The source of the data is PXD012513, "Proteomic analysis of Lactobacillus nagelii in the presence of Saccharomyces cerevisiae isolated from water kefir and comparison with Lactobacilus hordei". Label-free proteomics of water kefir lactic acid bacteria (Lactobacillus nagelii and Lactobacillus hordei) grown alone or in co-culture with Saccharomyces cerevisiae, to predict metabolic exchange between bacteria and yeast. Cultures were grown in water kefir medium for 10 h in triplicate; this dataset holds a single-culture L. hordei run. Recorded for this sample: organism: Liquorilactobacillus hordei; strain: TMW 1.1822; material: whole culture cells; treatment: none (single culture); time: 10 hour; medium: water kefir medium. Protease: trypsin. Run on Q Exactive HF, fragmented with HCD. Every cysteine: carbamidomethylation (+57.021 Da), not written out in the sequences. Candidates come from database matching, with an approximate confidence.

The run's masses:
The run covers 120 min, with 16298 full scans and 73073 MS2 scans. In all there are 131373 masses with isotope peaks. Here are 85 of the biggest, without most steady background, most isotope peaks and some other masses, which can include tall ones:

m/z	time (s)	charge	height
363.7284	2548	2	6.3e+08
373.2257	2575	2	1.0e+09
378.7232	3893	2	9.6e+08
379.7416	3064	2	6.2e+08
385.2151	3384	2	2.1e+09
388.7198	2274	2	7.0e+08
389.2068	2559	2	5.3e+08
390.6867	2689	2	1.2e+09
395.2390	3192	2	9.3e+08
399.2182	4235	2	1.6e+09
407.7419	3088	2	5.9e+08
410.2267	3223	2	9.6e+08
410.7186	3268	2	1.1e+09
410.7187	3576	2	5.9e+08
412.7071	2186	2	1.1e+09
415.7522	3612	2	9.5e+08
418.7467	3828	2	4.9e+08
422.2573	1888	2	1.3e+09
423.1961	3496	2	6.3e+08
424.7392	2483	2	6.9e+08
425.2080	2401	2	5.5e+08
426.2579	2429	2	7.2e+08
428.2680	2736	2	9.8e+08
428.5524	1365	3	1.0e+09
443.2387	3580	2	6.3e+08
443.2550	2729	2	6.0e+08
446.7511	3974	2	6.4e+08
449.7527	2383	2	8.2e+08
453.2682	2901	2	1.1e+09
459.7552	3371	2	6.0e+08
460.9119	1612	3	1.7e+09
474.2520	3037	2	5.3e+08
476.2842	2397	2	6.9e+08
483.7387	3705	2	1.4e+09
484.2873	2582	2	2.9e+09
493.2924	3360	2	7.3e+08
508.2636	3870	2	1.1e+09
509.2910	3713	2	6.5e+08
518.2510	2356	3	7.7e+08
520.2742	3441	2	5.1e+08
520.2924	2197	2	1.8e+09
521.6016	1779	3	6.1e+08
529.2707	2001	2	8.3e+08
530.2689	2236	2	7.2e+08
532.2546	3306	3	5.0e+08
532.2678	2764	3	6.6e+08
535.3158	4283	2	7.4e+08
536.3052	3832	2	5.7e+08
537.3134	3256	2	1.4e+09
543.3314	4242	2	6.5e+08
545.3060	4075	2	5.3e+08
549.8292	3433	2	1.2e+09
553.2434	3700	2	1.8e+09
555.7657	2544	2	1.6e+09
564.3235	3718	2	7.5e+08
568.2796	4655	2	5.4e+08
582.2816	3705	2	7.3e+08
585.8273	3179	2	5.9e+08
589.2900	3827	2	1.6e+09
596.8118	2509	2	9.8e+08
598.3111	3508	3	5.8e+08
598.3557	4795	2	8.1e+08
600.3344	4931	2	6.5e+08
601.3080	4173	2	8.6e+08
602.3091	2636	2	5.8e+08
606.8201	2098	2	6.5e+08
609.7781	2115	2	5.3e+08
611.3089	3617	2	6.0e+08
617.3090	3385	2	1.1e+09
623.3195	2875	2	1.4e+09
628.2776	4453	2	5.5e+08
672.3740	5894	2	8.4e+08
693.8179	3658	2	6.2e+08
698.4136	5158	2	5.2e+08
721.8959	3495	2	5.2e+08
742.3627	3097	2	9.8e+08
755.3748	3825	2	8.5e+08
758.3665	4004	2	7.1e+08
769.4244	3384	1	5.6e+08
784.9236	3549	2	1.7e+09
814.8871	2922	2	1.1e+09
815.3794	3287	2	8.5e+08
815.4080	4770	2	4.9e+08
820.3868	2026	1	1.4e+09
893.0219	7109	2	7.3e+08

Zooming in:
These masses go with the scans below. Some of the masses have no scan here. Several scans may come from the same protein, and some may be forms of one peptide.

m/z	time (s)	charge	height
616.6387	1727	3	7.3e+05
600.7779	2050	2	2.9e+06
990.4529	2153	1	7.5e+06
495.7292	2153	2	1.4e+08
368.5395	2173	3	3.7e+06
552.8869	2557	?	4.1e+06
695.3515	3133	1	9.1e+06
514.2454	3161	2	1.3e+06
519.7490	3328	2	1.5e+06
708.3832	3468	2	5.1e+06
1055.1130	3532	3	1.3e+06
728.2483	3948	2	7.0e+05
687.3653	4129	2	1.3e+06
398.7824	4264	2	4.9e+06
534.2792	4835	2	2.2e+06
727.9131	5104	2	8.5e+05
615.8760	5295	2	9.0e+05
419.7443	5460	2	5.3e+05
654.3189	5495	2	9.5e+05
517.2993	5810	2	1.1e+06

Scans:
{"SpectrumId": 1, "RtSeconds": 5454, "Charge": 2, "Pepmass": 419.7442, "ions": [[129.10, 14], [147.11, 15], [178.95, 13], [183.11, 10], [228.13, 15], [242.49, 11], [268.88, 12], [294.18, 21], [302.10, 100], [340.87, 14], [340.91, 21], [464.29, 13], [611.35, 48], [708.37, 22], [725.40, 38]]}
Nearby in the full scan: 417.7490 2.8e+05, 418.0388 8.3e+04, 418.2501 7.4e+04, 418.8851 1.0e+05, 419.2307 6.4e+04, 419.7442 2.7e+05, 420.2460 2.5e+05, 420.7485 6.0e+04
Peak labels: 147.11 (y1 +K) | 294.18 (y2 +F) | 464.29 (y4 +GI) | 611.35 (y5 +F) | 725.40 (y6 +N) | 228.13 (b2 +LN) | 129.10 (y1-H2O) | 708.37 (y6-NH3)
Rank 1: LNFGIFK (99%)
Source protein: 3'-5' exonuclease DinG (dinG, A0A3Q8C9B9, Liquorilactobacillus hordei)

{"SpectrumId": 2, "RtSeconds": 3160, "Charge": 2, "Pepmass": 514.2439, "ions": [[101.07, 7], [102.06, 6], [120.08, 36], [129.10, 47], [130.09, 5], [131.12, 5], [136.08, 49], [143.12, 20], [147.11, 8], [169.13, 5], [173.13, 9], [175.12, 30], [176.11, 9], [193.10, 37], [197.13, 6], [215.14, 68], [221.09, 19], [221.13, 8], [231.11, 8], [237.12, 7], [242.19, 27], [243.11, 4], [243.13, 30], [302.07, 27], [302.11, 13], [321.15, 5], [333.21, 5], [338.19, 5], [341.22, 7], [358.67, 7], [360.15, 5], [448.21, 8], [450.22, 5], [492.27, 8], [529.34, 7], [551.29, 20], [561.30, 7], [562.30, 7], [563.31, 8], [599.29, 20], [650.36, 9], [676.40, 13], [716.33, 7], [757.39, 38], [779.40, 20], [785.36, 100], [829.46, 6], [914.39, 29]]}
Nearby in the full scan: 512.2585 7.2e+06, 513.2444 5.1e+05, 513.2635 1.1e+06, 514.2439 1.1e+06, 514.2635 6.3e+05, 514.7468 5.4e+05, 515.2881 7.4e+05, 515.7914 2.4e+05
Peak labels: 175.12 (y1 +R) | 338.19 (y2 +Y) | 599.29 (y4 +FN) | 785.36 (y6 +GE) | 914.39 (y7 +E) | 243.13 (b2 +LE) | 321.15 (y2-NH3) | 215.14 (a2) | 102.06 (immonium E) | 120.08 (immonium F) | 136.08 (immonium Y)
Rank 1: LEGEFNYR (80%) or something else (20%)
Source protein: 3'-5' exonuclease DinG (dinG, A0A3Q8C9B9, Liquorilactobacillus hordei), if the peptide is right

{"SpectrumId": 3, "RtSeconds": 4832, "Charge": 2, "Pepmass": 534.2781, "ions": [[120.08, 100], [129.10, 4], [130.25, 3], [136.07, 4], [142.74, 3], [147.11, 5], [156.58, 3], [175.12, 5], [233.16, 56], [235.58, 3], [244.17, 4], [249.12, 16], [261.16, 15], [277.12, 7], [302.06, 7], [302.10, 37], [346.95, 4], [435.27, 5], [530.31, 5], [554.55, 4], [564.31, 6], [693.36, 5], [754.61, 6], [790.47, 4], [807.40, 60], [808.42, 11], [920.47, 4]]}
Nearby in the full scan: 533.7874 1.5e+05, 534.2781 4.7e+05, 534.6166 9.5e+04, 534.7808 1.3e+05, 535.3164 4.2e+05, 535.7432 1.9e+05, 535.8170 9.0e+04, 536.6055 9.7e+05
Peak labels: 175.12 (y1 +R) | 435.27 (y3 +FL) | 564.31 (y4 +E) | 693.36 (y5 +E) | 807.40 (y6 +N) | 920.47 (y7 +L) | 261.16 (b2 +FL) | 233.16 (a2) | 249.12 (int. EF-CO) | 277.12 (int. EF) | 120.08 (immonium F)
Rank 1: FLNEEFLR (99%)
Source protein: 3'-5' exonuclease DinG (dinG, A0A3Q8C9B9, Liquorilactobacillus hordei)

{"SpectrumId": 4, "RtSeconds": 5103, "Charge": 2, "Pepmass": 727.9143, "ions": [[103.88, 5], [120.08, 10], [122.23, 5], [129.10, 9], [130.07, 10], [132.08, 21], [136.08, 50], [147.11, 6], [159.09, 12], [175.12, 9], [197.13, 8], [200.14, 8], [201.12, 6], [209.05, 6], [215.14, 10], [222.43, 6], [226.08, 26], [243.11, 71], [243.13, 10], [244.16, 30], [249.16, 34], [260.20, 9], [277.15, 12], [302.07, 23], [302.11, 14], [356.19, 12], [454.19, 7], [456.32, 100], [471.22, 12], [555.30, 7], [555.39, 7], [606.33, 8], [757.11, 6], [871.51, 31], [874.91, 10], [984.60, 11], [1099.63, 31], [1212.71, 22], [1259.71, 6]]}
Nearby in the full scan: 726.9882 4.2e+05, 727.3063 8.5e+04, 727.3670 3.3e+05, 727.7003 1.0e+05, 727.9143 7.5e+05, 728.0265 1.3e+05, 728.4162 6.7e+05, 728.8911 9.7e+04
Peak labels: 147.11 (y1 +K) | 260.20 (y2 +L) | 456.32 (y4 +PV) | 555.39 (y5 +V) | 871.51 (y8 +SQT) | 984.60 (y9 +L) | 1099.63 (y10 +D) | 1212.71 (y11 +L) | 243.11 (b2 +NQ) | 356.19 (b3 +L) | 471.22 (b4 +D) | 129.10 (y1-H2O) | 226.08 (b2-NH3) | 454.19 (b4-NH3) | 197.13 (int. VP) | 201.12 (int. LS)
Rank 1: NQLDLSQTVPVLK (99%)
Source protein: 3'-5' exonuclease DinG (dinG, A0A3Q8C9B9, Liquorilactobacillus hordei)

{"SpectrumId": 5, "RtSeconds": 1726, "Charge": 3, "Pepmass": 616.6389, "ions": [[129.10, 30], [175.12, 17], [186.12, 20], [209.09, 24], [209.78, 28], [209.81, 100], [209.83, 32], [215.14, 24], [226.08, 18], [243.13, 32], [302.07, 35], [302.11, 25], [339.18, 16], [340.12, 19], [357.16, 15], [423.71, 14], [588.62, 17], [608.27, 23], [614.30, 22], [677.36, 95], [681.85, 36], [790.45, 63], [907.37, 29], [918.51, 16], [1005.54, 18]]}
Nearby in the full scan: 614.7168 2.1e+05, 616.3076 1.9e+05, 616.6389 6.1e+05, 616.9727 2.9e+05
Peak labels: 175.12 (y1 +R) | 677.36 (y6) | 339.18 (y6++) | 790.45 (y7 +I) | 918.51 (y8 +Q) | 1005.54 (y9 +S) | 681.85 (y13++) | 357.16 (b3 +QNN) | 226.08 (b2-NH3) | 340.12 (b3-NH3)
Rank 1: QNNQGAQTSQISDATKR picked at isotope +1 (90%)
Source protein: Lysozyme (BSQ49_01875, A0A3Q8CL19, Liquorilactobacillus hordei)

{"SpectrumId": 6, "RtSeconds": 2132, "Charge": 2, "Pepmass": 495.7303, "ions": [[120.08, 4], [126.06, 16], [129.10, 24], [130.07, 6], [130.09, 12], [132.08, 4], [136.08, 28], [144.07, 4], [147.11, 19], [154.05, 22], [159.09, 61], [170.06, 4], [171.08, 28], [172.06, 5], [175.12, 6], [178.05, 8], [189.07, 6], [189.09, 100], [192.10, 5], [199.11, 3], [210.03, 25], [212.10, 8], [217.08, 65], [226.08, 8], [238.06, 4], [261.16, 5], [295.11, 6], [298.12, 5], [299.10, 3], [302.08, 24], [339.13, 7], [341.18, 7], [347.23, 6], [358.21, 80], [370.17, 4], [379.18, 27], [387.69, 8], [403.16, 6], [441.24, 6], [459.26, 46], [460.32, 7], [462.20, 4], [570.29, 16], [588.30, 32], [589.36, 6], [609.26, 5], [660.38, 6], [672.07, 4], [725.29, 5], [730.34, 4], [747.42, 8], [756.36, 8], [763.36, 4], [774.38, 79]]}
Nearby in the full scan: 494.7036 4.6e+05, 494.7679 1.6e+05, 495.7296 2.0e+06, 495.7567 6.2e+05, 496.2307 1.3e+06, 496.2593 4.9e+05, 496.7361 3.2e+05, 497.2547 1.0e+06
Peak labels: 147.11 (y1 +K) | 261.16 (y2 +N) | 358.21 (y3 +P) | 459.26 (y4 +T) | 588.30 (y5 +E) | 774.38 (y6 +W) | 387.69 (y6++) | 217.08 (b2 +SE) | 403.16 (b3 +W) | 129.10 (y1-H2O) | 130.09 (y1-NH3) | 341.18 (y3-NH3) | 441.24 (y4-H2O) | 570.29 (y5-H2O) | 756.36 (y6-H2O) | 379.18 (y6-NH3++) | 189.09 (a2) | 212.10 (int. PN) | 159.09 (immonium W)
Rank 1: SEWETPNK (99%)
Source protein: D-alanyl carrier protein (dltC, A0A3Q8C952, Liquorilactobacillus hordei)

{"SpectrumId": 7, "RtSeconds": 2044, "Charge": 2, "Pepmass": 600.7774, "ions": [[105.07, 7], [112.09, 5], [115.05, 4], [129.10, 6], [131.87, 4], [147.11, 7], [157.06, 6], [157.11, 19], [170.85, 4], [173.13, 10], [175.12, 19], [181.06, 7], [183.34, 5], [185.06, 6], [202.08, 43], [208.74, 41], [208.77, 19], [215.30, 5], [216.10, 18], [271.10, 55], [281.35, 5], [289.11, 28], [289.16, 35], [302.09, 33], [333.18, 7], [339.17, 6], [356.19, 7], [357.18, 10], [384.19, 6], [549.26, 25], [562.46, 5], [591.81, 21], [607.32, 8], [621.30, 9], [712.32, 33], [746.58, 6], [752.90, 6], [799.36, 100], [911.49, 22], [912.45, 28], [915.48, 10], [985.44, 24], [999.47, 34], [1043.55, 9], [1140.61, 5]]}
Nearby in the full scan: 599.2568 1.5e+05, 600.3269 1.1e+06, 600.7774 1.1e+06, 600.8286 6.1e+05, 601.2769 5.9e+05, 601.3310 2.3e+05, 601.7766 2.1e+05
Peak labels: 175.12 (y1 +R) | 333.18 (y3 +TG) | 549.26 (y5 +SE) | 712.32 (y6 +Y) | 799.36 (y7 +S) | 912.45 (y8 +I) | 999.47 (y9 +S) | 202.08 (b2 +SN) | 289.11 (b3 +S) | 157.11 (y1-H2O) | 185.06 (b2-NH3) | 271.10 (b3-H2O) | 384.19 (b4-H2O) | 112.09 (immonium R-NH3)
Rank 1: SNSISYSETGR (99%)
Source protein: Glycosyl transferase (BSQ49_09080, A0A3S6QQF4, Liquorilactobacillus hordei)

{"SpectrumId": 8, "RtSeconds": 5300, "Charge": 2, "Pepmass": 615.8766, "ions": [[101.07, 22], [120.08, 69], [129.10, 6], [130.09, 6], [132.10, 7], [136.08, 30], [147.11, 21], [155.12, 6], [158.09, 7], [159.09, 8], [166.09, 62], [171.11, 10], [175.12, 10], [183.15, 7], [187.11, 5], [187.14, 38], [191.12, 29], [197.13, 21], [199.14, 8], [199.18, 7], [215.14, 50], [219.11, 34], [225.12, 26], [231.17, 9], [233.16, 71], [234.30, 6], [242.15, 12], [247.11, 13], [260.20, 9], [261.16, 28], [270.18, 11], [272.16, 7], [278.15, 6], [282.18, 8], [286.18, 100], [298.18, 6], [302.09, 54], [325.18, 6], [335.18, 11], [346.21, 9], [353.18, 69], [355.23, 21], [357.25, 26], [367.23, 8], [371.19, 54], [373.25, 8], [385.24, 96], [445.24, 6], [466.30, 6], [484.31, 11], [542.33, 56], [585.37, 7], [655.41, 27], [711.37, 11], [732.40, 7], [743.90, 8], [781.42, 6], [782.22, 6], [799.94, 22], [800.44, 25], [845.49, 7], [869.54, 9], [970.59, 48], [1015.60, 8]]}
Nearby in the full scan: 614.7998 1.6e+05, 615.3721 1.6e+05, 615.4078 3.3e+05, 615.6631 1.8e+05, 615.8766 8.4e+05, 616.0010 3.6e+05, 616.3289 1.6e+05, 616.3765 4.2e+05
Peak labels: 147.11 (y1 +K) | 346.21 (y3 +AQ) | 542.33 (y5 +PV) | 655.41 (y6 +L) | 869.54 (y8 +TI) | 970.59 (y9 +T) | 261.16 (b2 +FI) | 129.10 (y1-H2O) | 130.09 (y1-NH3) | 445.24 (b4-H2O) | 233.16 (a2) | 101.07 (immonium Q) | 120.08 (immonium F)
Rank 1: FITTILPVAQK (90%)
Source protein: Lysozyme (BSQ49_01875, A0A3Q8CL19, Liquorilactobacillus hordei)

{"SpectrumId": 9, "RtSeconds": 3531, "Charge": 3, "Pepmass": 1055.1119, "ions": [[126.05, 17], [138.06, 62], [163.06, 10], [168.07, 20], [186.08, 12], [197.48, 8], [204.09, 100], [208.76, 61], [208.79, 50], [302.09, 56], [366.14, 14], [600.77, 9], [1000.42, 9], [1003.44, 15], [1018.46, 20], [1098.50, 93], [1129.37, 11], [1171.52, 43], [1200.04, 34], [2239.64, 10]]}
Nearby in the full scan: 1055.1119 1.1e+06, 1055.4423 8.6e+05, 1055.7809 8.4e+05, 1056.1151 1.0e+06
Peak labels: none
Rank 1: no confident match

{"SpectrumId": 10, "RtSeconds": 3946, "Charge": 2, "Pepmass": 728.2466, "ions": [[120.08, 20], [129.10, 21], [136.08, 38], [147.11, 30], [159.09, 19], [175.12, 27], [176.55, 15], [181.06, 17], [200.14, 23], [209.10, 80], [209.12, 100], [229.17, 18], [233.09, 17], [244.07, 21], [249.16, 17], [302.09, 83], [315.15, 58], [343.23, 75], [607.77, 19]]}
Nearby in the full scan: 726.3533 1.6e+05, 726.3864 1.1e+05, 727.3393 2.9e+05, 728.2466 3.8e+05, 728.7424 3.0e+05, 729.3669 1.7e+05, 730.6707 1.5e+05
Peak labels: none
Rank 1: unknown

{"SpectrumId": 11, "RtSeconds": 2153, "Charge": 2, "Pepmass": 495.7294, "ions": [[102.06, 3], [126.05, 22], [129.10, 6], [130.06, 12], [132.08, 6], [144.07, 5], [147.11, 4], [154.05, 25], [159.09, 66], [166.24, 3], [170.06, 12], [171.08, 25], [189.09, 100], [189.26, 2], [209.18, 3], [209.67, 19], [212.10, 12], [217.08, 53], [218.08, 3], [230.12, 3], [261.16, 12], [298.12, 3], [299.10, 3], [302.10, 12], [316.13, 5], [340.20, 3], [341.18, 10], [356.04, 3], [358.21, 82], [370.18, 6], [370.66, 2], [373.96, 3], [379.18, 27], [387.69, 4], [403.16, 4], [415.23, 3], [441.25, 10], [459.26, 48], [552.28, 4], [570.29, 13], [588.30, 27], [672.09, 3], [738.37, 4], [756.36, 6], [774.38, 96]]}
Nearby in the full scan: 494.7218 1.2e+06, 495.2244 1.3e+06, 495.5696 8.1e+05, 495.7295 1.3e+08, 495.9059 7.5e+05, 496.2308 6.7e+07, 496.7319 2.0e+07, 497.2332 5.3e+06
The same precursor as scan 6 and at about the same time. Shared peaks include that scan's b3, y1, y2, y3, y4, y5, y6 and y6++.
Peak labels: 147.11 (y1 +K) | 261.16 (y2 +N) | 358.21 (y3 +P) | 459.26 (y4 +T) | 588.30 (y5 +E) | 774.38 (y6 +W) | 387.69 (y6++) | 217.08 (b2 +SE) | 403.16 (b3 +W) | 129.10 (y1-H2O) | 340.20 (y3-H2O) | 341.18 (y3-NH3) | 441.25 (y4-H2O) | 570.29 (y5-H2O) | 756.36 (y6-H2O) | 379.18 (y6-NH3++) | 189.09 (a2) | 212.10 (int. PN) | 298.12 (int. EW-H2O) | 316.13 (int. EW) | 102.06 (immonium E) | 159.09 (immonium W)
Rank 1: SEWETPNK (99%)
Source protein: D-alanyl carrier protein (dltC, A0A3Q8C952, Liquorilactobacillus hordei)

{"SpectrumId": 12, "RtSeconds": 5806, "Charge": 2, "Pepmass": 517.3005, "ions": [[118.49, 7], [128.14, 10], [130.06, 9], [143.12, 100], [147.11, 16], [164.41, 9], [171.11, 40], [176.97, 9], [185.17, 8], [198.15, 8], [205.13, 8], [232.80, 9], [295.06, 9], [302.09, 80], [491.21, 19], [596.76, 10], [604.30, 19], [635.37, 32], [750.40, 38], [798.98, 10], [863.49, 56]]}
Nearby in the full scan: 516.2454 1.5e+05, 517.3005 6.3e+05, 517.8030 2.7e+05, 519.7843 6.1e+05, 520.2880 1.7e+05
Peak labels: 147.11 (y1 +K) | 635.37 (y5) | 750.40 (y6 +D) | 863.49 (y7 +I) | 171.11 (b2 +AV) | 143.12 (a2) | 491.21 (int. IDFD)
Rank 1: AVIDFDLIK (90%)
Source protein: 3'-5' exonuclease DinG (dinG, A0A3Q8C9B9, Liquorilactobacillus hordei)

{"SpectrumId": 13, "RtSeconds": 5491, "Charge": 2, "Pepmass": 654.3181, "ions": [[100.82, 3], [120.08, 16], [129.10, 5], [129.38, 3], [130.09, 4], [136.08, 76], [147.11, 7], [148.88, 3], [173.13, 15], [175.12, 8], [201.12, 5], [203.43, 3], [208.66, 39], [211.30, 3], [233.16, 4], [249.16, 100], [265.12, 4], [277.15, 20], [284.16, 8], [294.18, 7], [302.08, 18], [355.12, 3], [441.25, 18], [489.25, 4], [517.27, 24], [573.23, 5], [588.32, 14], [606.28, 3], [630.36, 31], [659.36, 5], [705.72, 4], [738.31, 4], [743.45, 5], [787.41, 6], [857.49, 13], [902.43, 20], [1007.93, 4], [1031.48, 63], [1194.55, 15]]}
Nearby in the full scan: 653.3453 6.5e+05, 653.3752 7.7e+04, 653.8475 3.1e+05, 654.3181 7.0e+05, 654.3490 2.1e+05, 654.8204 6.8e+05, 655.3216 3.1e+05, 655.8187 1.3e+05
Peak labels: 147.11 (y1 +K) | 294.18 (y2 +F) | 441.25 (y3 +F) | 588.32 (y4 +F) | 659.36 (y5 +A) | 787.41 (y6 +Q) | 902.43 (y7 +D) | 1031.48 (y8 +E) | 1194.55 (y9 +Y) | 277.15 (b2 +LY) | 129.10 (y1-H2O) | 130.09 (y1-NH3) | 249.16 (a2) | 120.08 (immonium F) | 136.08 (immonium Y)
Rank 1: LYEDQAFFFK (99%)
Source protein: Glycosyl transferase (BSQ49_09080, A0A3S6QQF4, Liquorilactobacillus hordei)

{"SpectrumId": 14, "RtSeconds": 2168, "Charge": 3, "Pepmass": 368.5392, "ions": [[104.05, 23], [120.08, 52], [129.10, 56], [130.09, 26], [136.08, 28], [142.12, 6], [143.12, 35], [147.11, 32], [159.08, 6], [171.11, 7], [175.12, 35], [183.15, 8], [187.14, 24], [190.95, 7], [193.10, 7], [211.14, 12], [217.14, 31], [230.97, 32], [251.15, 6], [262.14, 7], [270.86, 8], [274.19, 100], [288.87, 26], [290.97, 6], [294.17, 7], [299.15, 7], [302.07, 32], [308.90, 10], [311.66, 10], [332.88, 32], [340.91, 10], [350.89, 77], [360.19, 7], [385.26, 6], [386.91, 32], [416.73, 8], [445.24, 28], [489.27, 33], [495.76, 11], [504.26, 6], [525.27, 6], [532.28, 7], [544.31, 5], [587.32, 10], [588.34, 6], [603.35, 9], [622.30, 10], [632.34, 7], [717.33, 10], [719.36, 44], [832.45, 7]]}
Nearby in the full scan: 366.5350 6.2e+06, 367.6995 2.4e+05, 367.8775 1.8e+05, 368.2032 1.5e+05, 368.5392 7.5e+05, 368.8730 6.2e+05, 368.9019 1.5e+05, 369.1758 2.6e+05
Peak labels: 175.12 (y1 +R) | 274.19 (y2 +V) | 632.34 (y5 +DKD) | 719.36 (y6 +S) | 360.19 (y6++) | 832.45 (y7 +I) | 416.73 (y7++) | 445.24 (y8++ +G) | 495.76 (y9++ +T) | 187.14 (a2)
Rank 1: LTGISDKDVR (99%)
Source protein: 3'-5' exonuclease DinG (dinG, A0A3Q8C9B9, Liquorilactobacillus hordei)

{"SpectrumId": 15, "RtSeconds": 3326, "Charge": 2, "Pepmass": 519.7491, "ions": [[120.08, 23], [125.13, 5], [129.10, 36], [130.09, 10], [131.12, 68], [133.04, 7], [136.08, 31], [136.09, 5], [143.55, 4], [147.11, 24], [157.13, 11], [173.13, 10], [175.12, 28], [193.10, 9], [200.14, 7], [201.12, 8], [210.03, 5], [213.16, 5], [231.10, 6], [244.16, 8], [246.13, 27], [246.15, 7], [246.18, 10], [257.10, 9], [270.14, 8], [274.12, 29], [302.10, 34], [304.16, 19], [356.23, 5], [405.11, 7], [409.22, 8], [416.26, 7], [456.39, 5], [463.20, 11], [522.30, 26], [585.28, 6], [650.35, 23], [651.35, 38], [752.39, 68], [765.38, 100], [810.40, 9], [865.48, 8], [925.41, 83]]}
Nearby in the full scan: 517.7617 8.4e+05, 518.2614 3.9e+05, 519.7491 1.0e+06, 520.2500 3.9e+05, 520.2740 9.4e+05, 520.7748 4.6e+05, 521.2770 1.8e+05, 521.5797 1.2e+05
Peak labels: 147.11 (y1 +K) | 246.18 (y2 +V) | 650.35 (y5 +EFQ) | 765.38 (y6 +D) | 925.41 (y7 +C) | 463.20 (y7++) | 274.12 (b2 +LC) | 129.10 (y1-H2O) | 130.09 (y1-NH3) | 356.23 (y3-H2O) | 246.13 (a2) | 405.11 (int. CDE) | 120.08 (immonium F) | 133.04 (immonium C(cam))
Rank 1: LCDEFQVK (99%)
Source protein: Glycosyl transferase (BSQ49_09080, A0A3S6QQF4, Liquorilactobacillus hordei)
Probable second peptide in the scan: SSITEIYAR/2 at m/z 520.27, with 175.12 (y1) | 409.22 (y3) | 522.30 (y4) | 651.35 (y5) | 752.39 (y6) | 865.48 (y7)

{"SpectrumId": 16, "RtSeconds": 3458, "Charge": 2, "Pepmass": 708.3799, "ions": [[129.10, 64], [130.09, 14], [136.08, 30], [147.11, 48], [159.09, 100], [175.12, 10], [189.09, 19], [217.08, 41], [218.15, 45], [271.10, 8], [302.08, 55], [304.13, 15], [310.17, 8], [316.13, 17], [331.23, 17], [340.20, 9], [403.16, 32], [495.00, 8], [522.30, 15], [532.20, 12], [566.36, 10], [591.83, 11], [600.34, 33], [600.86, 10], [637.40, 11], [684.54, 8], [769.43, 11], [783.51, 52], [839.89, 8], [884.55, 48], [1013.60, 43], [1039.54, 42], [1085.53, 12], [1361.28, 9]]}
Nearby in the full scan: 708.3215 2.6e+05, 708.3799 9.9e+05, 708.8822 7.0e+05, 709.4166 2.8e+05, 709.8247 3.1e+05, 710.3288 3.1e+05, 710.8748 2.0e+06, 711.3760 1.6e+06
Against scan 6, this peptide measures about 425.30 Da heavier. Recurring here: scan 6's b2, b3 and y1. Shifted by that mass, divided by the ion's charge: scan 6's y3 to 783.51 (y7 here), y4 to 884.55 (y8 here), y5 to 1013.60 (y9 here), y6++ to 600.34 (y10++ here).
Peak labels: 147.11 (y1 +K) | 218.15 (y2 +A) | 331.23 (y3 +I) | 783.51 (y7) | 884.55 (y8 +T) | 1013.60 (y9 +E) | 600.34 (y10++ +W) | 217.08 (b2 +SE) | 403.16 (b3 +W) | 532.20 (b4 +E) | 1085.53 (b9) | 129.10 (y1-H2O) | 130.09 (y1-NH3) | 591.83 (y10-NH3++) | 189.09 (a2) | 316.13 (int. EW) | 340.20 (int. PNK) | 566.36 (int. PNKII) | 637.40 (int. PNKIIA) | 159.09 (immonium W)
Rank 1: SEWETPNKIIAK (99%)
Source protein: D-alanyl carrier protein (dltC, A0A3Q8C952, Liquorilactobacillus hordei)

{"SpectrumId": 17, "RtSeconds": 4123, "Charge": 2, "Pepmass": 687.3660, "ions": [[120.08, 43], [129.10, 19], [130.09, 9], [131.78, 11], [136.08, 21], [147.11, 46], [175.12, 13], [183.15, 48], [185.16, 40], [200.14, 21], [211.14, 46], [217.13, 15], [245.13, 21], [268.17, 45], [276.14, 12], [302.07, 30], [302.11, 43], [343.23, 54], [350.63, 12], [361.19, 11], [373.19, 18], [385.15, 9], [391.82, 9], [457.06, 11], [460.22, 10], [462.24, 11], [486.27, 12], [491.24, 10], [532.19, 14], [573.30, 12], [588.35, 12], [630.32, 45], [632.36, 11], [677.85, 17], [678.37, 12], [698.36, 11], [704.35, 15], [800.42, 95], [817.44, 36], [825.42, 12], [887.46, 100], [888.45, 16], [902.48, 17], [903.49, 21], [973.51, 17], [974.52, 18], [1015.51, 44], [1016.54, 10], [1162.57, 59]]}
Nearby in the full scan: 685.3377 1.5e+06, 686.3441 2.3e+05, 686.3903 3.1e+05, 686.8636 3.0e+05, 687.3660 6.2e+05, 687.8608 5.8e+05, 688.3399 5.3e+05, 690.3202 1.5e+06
Peak labels: 175.12 (y1 +R) | 588.35 (y5) | 800.42 (y7 +PD) | 887.46 (y8 +S) | 1015.51 (y9 +Q) | 1162.57 (y10 +F) | 630.32 (y11++ +P) | 211.14 (b2 +LP) | 486.27 (b4 +FQ) | 573.30 (b5 +S) | 183.15 (a2) | 677.85 (prec-H2O++) | 217.13 (int. PF-CO) | 245.13 (int. PF) | 276.14 (int. FQ) | 373.19 (int. PFQ) | 460.22 (int. PFQS) | 120.08 (immonium F)
Rank 1: LPFQSPDTVVNR picked at isotope +1 (99%)
Source protein: 3'-5' exonuclease DinG (dinG, A0A3Q8C9B9, Liquorilactobacillus hordei)

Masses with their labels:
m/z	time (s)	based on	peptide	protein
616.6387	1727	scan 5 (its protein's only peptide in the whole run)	QNNQGAQTSQISDATKR picked at isotope +1	Lysozyme (A0A3Q8CL19) (rests on one peptide)
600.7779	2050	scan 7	SNSISYSETGR	Glycosyl transferase (A0A3S6QQF4)
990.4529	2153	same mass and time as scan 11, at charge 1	SEWETPNK	dltC
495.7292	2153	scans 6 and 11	SEWETPNK	dltC
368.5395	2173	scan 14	LTGISDKDVR	dinG
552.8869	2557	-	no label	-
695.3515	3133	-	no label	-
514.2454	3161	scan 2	LEGEFNYR (uncertain)	dinG, if the peptide is right
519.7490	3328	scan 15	LCDEFQVK	Glycosyl transferase (A0A3S6QQF4)
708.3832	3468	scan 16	SEWETPNKIIAK	dltC
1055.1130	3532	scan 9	no label	-
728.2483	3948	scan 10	no label	-
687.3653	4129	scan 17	LPFQSPDTVVNR picked at isotope +1	dinG
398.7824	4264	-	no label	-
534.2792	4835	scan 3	FLNEEFLR	dinG
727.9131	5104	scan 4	NQLDLSQTVPVLK	dinG
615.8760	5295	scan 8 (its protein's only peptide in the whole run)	FITTILPVAQK	Lysozyme (A0A3Q8CL19) (rests on one peptide)
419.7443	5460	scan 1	LNFGIFK	dinG
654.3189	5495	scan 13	LYEDQAFFFK	Glycosyl transferase (A0A3S6QQF4)
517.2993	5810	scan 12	AVIDFDLIK	dinG

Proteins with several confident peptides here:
- Scans 1, 3, 4, 12, 14 and 17: 6 peptides of 3'-5' exonuclease DinG (dinG, A0A3Q8C9B9, Liquorilactobacillus hordei). These scans cover residues 59-68, 100-107, 472-480, 658-664, 698-710 and 835-846 of its 933 residues. Scan 2 may belong here too.
- Scans 5 and 8: 2 peptides of Lysozyme (BSQ49_01875, A0A3Q8CL19, Liquorilactobacillus hordei). These scans cover residues 37-53 and 55-65 of its 210 residues.
- Scans 6, 11 and 16: 2 peptides of D-alanyl carrier protein (dltC, A0A3Q8C952, Liquorilactobacillus hordei). These scans cover residues 60-71 of its 77 residues.
- Scans 7, 13 and 15: 3 peptides of Glycosyl transferase (BSQ49_09080, A0A3S6QQF4, Liquorilactobacillus hordei). These scans cover residues 58-65, 180-189 and 214-224 of its 326 residues.